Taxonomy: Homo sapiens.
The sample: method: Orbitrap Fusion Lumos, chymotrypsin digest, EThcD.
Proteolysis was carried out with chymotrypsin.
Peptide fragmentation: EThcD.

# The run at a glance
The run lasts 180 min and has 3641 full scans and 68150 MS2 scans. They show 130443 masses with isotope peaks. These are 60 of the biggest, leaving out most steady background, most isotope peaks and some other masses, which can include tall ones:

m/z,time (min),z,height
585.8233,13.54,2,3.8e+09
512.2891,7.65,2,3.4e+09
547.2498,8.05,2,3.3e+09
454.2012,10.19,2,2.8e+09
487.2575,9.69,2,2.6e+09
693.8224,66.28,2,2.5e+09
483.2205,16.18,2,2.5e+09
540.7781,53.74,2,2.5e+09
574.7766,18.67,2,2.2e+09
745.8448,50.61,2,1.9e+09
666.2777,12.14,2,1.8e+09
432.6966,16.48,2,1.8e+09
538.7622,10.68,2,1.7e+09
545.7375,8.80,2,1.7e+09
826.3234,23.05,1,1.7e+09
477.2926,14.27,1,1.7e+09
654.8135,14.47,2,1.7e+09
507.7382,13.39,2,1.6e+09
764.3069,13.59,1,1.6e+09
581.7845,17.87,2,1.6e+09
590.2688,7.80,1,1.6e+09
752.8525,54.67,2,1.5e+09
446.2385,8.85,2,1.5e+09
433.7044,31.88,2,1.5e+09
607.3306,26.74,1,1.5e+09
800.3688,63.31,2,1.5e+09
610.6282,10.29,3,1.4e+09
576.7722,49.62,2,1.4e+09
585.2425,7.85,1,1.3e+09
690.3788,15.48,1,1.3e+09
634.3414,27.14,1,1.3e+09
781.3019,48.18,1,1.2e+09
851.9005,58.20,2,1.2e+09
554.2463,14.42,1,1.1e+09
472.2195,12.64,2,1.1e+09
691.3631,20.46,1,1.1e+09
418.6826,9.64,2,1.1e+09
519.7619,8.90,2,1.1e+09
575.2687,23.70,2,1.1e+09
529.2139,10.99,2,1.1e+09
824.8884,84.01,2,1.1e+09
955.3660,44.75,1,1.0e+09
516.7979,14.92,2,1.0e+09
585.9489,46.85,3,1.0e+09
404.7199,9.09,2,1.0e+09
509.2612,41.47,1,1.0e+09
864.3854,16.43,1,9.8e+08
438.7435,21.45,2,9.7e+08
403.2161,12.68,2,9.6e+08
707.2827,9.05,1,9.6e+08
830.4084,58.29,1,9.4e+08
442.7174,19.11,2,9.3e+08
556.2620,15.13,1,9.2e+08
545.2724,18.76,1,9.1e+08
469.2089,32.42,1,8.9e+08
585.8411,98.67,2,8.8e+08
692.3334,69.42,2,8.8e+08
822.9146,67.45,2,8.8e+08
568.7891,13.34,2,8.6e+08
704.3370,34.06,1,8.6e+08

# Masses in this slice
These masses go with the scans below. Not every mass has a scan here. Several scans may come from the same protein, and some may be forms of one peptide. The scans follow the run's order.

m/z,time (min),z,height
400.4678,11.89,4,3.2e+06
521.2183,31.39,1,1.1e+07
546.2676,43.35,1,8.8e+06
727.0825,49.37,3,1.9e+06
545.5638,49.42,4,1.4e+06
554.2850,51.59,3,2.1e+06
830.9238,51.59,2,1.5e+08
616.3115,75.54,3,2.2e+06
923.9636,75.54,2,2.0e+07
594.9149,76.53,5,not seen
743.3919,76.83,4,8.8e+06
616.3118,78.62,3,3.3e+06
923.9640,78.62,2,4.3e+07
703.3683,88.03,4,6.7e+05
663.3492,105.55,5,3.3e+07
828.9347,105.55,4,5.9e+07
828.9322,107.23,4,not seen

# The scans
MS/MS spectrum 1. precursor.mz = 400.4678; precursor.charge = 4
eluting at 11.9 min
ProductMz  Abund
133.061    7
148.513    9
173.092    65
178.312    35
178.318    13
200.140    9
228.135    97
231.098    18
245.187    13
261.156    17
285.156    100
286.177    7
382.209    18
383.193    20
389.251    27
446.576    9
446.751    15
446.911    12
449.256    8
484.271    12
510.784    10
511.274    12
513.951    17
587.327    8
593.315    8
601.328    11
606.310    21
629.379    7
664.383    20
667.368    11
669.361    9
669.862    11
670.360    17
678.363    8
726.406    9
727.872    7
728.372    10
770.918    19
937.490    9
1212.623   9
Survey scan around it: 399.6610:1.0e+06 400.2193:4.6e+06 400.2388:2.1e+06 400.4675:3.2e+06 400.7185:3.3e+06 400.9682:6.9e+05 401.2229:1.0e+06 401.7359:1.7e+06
Peak labels: 261.156 (c2+), 389.251 (c3+), 446.576 (c11+++), 446.911 (c11+++ isotope), 484.271 (c12+++), 606.310 (z10++), 629.379 (y5+), 664.383 (c5+), 669.361 (c11++), 669.862 (c11++ isotope), 670.360 (z11++), 678.363 (y11++), 727.872 (z12++), 728.372 (z12++ isotope), 937.490 (z8+H+), 1212.623 (z10+H+)
Top candidate: KDKKM[Oxidation]DAHPPRLF
Estimated probability: 99%
Source protein: Gelsolin (GSN, P06396)

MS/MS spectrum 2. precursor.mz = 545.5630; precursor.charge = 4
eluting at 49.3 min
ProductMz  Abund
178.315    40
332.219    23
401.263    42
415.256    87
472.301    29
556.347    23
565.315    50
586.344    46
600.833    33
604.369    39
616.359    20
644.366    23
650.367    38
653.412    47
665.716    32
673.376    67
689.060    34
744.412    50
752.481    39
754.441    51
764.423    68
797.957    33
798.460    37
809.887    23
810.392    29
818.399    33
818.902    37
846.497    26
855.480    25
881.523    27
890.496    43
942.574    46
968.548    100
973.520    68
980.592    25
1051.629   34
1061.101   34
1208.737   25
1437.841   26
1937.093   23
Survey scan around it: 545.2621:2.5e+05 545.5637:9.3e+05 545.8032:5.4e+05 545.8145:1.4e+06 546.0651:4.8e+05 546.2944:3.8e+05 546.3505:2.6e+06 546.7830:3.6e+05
Peak labels: 401.263 (c3+), 472.301 (c4+), 556.347 (y6+), 565.315 (c11++), 586.344 (c5+), 600.833 (c12++), 604.369 (z12++), 650.367 (c13++), 653.412 (z7+), 673.376 (c6+), 689.060 (c21+++), 744.412 (c7+), 752.481 (z8+), 754.441 (z16++), 764.423 (c15++), 797.957 (z17++), 798.460 (z17++ isotope), 881.523 (z9+), 890.496 (z19++), 968.548 (z20++), 973.520 (c10+), 980.592 (z10+), 1051.629 (z11+), 1208.737 (z12+H+), 1437.841 (z15+H+), 1937.093 (c19+)
Top candidate: QVRANSAGATRAVEVLPKAGAL
Estimated probability: 99%
Source protein: Gelsolin (GSN, P06396)

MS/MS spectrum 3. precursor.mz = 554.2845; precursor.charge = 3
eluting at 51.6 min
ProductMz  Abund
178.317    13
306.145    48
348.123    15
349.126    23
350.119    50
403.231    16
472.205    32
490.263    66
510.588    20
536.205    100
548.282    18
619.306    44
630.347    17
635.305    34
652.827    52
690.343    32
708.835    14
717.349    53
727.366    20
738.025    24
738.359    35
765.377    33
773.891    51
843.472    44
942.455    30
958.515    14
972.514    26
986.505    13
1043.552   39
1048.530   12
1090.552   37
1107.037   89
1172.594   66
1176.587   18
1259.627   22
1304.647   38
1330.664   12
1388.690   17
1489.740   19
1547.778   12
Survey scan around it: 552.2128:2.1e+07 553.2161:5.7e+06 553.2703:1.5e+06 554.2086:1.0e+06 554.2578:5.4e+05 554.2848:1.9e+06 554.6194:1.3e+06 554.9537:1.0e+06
Peak labels: 403.231 (c5+), 490.263 (c6+), 548.282 (prec-H2O+++), 619.306 (c7+), 630.347 (y6+), 635.305 (b14-H2O++), 652.827 (c14++), 690.343 (c8+), 708.835 (b15++), 717.349 (c15++), 765.377 (b16++), 773.891 (c16++), 843.472 (z8+), 972.514 (z9+), 1043.552 (z10+), 1048.530 (c11+), 1172.594 (z11+), 1176.587 (c13+), 1259.627 (z12+), 1304.647 (c14+), 1330.664 (z13+), 1388.690 (z14+H+), 1489.740 (z15+H+)
Top candidate: VGTGASEAEKTGAQELL
Estimated probability: 99%
Source protein: Gelsolin (GSN, P06396)

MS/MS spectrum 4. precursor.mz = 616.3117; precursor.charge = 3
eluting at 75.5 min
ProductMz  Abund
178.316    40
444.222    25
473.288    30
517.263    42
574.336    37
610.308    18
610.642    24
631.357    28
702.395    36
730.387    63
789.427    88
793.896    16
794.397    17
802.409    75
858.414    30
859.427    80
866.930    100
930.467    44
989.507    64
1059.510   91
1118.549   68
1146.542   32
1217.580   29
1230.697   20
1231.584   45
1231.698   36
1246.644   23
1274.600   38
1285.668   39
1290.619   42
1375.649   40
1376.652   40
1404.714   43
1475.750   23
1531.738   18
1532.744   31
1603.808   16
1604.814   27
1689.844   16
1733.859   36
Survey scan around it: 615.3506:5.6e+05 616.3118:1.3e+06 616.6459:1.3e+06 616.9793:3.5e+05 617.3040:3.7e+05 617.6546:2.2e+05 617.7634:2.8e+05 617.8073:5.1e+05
Peak labels: 444.222 (z4+), 473.288 (c4+), 517.263 (y5+), 574.336 (c5+), 610.308 (prec-H2O+++), 610.642 (prec-NH3+++), 631.357 (c6+), 702.395 (c7+), 730.387 (z7+), 789.427 (c8+), 793.896 (b16++), 794.397 (b16++ isotope), 802.409 (c16++), 858.414 (b17++), 859.427 (z8+), 866.930 (c17++), 930.467 (z9+), 989.507 (c10+), 1059.510 (z10+), 1118.549 (c11+), 1146.542 (z11+), 1217.580 (z12+), 1246.644 (c12+), 1274.600 (z13+), 1290.619 (y13+), 1375.649 (z14+), 1376.652 (z14+H+), 1404.714 (c14+), 1475.750 (c15+), 1531.738 (z16+), 1532.744 (z16+H+), 1603.808 (c16+), 1604.814 (c16+ isotope)
Top candidate: LWVGTGASEAEKTGAQEL
Estimated probability: 99%
Source protein: Gelsolin (GSN, P06396)

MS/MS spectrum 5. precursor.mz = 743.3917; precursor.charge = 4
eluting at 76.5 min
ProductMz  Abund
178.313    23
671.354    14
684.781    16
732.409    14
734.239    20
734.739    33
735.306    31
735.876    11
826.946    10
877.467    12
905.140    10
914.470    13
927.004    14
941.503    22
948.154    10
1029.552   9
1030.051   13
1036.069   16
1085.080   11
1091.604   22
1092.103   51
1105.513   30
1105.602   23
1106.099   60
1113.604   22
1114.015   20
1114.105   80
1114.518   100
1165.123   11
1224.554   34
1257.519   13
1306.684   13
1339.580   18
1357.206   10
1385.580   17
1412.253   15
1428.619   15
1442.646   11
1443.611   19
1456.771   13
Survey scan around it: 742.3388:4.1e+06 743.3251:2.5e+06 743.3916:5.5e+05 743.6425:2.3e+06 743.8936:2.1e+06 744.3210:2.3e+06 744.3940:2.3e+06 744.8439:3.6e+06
Peak labels: 671.354 (c11++), 826.946 (c14++), 877.467 (c15++), 914.470 (c8+), 927.004 (c16++), 941.503 (c25+++), 1029.552 (z18++), 1030.051 (z18++ isotope)
Top candidate: IETDPANRDRRTPITVVKQGFEPPSF
Estimated probability: 60%
Source protein: Gelsolin (GSN, P06396), if the peptide is right

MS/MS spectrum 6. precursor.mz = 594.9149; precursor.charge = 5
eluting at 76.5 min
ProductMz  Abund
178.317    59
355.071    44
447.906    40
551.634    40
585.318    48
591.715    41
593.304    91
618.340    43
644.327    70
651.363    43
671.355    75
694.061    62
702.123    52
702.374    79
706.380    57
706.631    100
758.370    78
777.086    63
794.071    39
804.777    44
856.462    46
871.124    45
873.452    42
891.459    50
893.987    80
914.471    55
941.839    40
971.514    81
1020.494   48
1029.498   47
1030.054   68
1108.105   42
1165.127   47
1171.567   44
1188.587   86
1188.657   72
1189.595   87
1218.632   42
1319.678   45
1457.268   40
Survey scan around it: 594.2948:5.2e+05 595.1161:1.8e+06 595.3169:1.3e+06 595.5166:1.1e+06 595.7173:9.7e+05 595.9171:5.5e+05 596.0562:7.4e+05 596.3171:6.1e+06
Peak labels: 447.906 (c11+++), 551.634 (c14+++), 585.318 (c15+++), 593.304 (c10++), 618.340 (c16+++), 644.327 (c6+), 651.363 (c17+++), 671.355 (c11++), 694.061 (c18+++), 758.370 (c7+), 804.777 (c21+++), 871.124 (z23+++), 893.987 (z16++), 914.471 (c8+), 1020.494 (z9+), 1029.498 (c9+), 1218.632 (z11+), 1319.678 (z12+)
Top candidate: IETDPANRDRRTPITVVKQGFEPPSF
Estimated probability: 99%
Source protein: Gelsolin (GSN, P06396)

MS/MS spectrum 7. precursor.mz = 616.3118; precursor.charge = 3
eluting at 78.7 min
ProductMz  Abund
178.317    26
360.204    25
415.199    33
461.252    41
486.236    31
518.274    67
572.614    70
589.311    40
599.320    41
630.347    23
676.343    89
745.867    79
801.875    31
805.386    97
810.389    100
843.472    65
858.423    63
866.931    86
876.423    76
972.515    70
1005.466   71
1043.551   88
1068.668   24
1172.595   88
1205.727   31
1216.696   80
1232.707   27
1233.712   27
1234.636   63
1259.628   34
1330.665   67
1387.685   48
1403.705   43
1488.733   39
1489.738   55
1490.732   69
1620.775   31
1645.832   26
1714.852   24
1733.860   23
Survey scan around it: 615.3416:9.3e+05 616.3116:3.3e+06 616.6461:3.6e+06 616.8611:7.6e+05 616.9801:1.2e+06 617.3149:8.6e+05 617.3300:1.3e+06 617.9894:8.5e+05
Compared with scan 3, this peptide measures about 186.08 Da heavier. Recurring here: that scan's y6+, z8+, z9+, z10+, z11+, z12+ and z13+. Shifted by that mass, divided by the ion's charge: scan 3's b15++ to 801.875 (b16++ here), b16++ to 858.423 (b17++ here), c5+ to 589.311 (c6+ here), c6+ to 676.343 (c7+ here), c7+ to 805.386 (c8+ here).
Peak labels: 360.204 (c3+), 461.252 (c4+), 518.274 (c5+), 589.311 (c6+), 630.347 (y6+), 676.343 (c7+), 745.867 (c15++), 801.875 (b16++), 805.386 (c8+), 810.389 (c16++), 843.472 (z8+), 858.423 (b17++), 866.931 (c17++), 876.423 (c9+), 972.515 (z9+), 1005.466 (c10+), 1043.551 (z10+), 1172.595 (z11+), 1259.628 (z12+), 1330.665 (z13+), 1387.685 (z14+), 1403.705 (y14+), 1488.733 (z15+), 1489.738 (z15+H+), 1490.732 (c15+), 1645.832 (z17+H+)
Top candidate: WVGTGASEAEKTGAQELL
Estimated probability: 99%
Source protein: Gelsolin (GSN, P06396)

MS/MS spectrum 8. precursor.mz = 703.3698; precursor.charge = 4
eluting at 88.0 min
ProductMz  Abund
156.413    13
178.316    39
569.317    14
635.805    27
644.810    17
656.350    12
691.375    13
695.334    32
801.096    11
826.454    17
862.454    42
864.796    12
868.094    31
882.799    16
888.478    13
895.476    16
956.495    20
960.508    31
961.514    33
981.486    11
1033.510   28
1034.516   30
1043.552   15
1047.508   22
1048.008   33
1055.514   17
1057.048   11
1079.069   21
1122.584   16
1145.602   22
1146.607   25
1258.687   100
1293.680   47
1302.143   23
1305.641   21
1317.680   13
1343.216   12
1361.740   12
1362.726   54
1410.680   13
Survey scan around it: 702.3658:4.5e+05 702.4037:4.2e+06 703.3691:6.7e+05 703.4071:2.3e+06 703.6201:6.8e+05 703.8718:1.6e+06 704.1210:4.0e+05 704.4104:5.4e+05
Peak labels: 569.317 (c5+), 656.350 (c6+), 956.495 (c10+), 1317.680 (y13+)
Top candidate: [Gln->pyro-Glu]-QVRANSAGATRAVEVLPKAGALNSNDAF
Estimated probability: 60%
Source protein: Gelsolin (GSN, P06396), if the peptide is right

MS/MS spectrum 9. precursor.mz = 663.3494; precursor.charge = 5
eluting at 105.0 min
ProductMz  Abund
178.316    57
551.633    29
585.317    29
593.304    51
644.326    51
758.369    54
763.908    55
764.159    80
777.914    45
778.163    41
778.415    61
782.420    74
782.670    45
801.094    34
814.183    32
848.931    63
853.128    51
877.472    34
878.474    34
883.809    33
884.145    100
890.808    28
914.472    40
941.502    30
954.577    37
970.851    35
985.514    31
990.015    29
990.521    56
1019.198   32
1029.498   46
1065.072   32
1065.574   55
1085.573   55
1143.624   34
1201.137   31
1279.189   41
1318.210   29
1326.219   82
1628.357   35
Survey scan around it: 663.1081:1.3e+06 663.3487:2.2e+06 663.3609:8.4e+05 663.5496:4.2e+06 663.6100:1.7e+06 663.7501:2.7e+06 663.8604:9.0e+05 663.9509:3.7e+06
Relative to scan 6, this peptide measures about 342.17 Da heavier. Recurring here: scan 6's c6+, c7+, c8+, c9+, c10++, c14+++ and c15+++. Shifted by that mass, divided by the ion's charge: that scan's z16++ to 1065.072 (z19++ here).
Peak labels: 551.633 (c14+++), 585.317 (c15+++), 593.304 (c10++), 644.326 (c6+), 758.369 (c7+), 877.472 (c15++), 890.808 (z23+++), 914.472 (c8+), 941.502 (c25+++), 990.521 (y26+++), 1029.498 (c9+), 1065.072 (z19++), 1065.574 (z19++ isotope)
Top candidate: IETDPANRDRRTPITVVKQGFEPPSFVGW
Estimated probability: 90%
Source protein: Gelsolin (GSN, P06396)

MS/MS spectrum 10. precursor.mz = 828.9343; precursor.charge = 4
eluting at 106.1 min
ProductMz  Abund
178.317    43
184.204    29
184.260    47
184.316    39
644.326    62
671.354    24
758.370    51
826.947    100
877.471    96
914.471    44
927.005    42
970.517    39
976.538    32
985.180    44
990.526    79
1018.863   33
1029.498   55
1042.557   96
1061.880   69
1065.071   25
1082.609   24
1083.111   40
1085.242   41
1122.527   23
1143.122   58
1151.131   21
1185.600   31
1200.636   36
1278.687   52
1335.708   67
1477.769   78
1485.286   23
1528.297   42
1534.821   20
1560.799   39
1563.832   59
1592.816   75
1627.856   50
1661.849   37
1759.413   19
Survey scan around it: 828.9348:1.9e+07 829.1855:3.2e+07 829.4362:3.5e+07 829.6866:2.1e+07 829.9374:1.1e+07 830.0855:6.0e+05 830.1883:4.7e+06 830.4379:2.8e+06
The same neutral mass as scan 9, at another charge. Shared peaks include that scan's c6+, c7+, c8+, c9+, c15++, y26+++ and z19++.
Peak labels: 644.326 (c6+), 671.354 (c11++), 758.370 (c7+), 826.947 (c14++), 877.471 (c15++), 914.471 (c8+), 927.005 (c16++), 976.538 (c17++), 985.180 (z26+++), 990.526 (y26+++), 1018.863 (z27+++), 1029.498 (c9+), 1042.557 (c28+++), 1061.880 (z28+++), 1065.071 (z19++), 1122.527 (y10+), 1143.122 (z20++), 1151.131 (y20++), 1185.600 (c10+), 1200.636 (z21++), 1278.687 (z22++), 1335.708 (z23++), 1485.286 (y26++), 1534.821 (c27++), 1560.799 (z14+), 1661.849 (z15+)
Top candidate: IETDPANRDRRTPITVVKQGFEPPSFVGW
Estimated probability: 99%
Source protein: Gelsolin (GSN, P06396)

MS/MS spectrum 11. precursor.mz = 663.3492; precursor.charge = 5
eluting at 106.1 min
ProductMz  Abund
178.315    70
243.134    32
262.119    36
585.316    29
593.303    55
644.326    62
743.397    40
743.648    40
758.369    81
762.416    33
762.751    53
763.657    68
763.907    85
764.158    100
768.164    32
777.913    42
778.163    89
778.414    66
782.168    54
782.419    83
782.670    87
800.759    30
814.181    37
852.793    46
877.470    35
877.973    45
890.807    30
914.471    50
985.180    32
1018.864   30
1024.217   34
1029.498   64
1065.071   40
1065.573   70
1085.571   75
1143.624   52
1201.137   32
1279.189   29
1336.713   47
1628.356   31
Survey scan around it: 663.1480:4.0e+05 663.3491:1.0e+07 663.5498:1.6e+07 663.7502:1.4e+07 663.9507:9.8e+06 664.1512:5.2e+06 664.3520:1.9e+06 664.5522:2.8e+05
Same precursor as scan 9. The peaks in common include that scan's c7+, c8+, c9+, c10++, c15++, c15+++, z19++ and z23+++.
Peak labels: 243.134 (b2+), 262.119 (y2+), 585.316 (c15+++), 593.303 (c10++), 644.326 (c6+), 758.369 (c7+), 762.416 (z20+++), 762.751 (z20+++ isotope), 800.759 (z21+++), 852.793 (z22+++), 877.470 (c15++), 877.973 (c15++ isotope), 890.807 (z23+++), 914.471 (c8+), 985.180 (z26+++), 1018.864 (z27+++), 1029.498 (c9+), 1065.071 (z19++), 1065.573 (z19++ isotope)
Top candidate: IETDPANRDRRTPITVVKQGFEPPSFVGW
Estimated probability: 90%
Source protein: Gelsolin (GSN, P06396)

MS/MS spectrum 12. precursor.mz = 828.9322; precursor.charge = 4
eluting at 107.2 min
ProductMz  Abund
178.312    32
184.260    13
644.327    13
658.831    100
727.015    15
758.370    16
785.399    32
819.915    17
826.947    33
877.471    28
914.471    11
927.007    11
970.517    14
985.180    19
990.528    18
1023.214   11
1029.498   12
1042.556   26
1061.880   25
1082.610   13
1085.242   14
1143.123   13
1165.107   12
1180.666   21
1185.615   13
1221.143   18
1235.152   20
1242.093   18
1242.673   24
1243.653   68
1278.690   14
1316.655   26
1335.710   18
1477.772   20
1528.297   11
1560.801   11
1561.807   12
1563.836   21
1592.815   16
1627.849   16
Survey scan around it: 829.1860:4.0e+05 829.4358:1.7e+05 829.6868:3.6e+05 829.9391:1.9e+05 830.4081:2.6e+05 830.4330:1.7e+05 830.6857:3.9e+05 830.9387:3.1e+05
Same precursor as scan 10. Recurring here: scan 10's c28+++, y26+++, z14+, z20++, z22++, z23++, z26+++ and z28+++.
Peak labels: 644.327 (c6+), 758.370 (c7+), 826.947 (c14++), 877.471 (c15++), 914.471 (c8+), 927.007 (c16++), 985.180 (z26+++), 990.528 (y26+++), 1029.498 (c9+), 1042.556 (c28+++), 1061.880 (z28+++), 1143.123 (z20++), 1278.690 (z22++), 1335.710 (z23++), 1560.801 (z14+), 1561.807 (z14+H+)
Top candidate: IETDPANRDRRTPITVVKQGFEPPSFVGW
Estimated probability: 90%
Source protein: Gelsolin (GSN, P06396)

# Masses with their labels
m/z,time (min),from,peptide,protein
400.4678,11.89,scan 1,KDKKM[Oxidation]DAHPPRLF,GSN
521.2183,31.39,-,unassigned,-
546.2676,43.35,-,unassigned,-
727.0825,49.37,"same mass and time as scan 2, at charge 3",QVRANSAGATRAVEVLPKAGAL,GSN
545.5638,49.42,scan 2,QVRANSAGATRAVEVLPKAGAL,GSN
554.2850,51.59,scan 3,VGTGASEAEKTGAQELL,GSN
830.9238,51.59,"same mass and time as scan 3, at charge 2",VGTGASEAEKTGAQELL,GSN
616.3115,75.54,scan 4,LWVGTGASEAEKTGAQEL,GSN
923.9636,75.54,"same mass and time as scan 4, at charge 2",LWVGTGASEAEKTGAQEL,GSN
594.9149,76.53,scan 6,IETDPANRDRRTPITVVKQGFEPPSF,GSN
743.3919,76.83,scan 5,IETDPANRDRRTPITVVKQGFEPPSF (uncertain),"GSN, if the peptide is right"
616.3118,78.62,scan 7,WVGTGASEAEKTGAQELL,GSN
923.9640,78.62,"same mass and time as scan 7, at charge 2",WVGTGASEAEKTGAQELL,GSN
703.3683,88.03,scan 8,[Gln->pyro-Glu]-QVRANSAGATRAVEVLPKAGALNSNDAF (uncertain),"GSN, if the peptide is right"
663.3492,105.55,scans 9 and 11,IETDPANRDRRTPITVVKQGFEPPSFVGW,GSN
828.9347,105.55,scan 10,IETDPANRDRRTPITVVKQGFEPPSFVGW,GSN
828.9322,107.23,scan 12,IETDPANRDRRTPITVVKQGFEPPSFVGW,GSN

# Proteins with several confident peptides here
- Scans 1, 2, 3, 4, 6, 7, 9, 10, 11 and 12: 7 peptides of Gelsolin (GSN, P06396). These scans cover residues 567-588, 604-622, 658-670 and 731-759 of its 782 residues. Scans 5 and 8 may belong here too.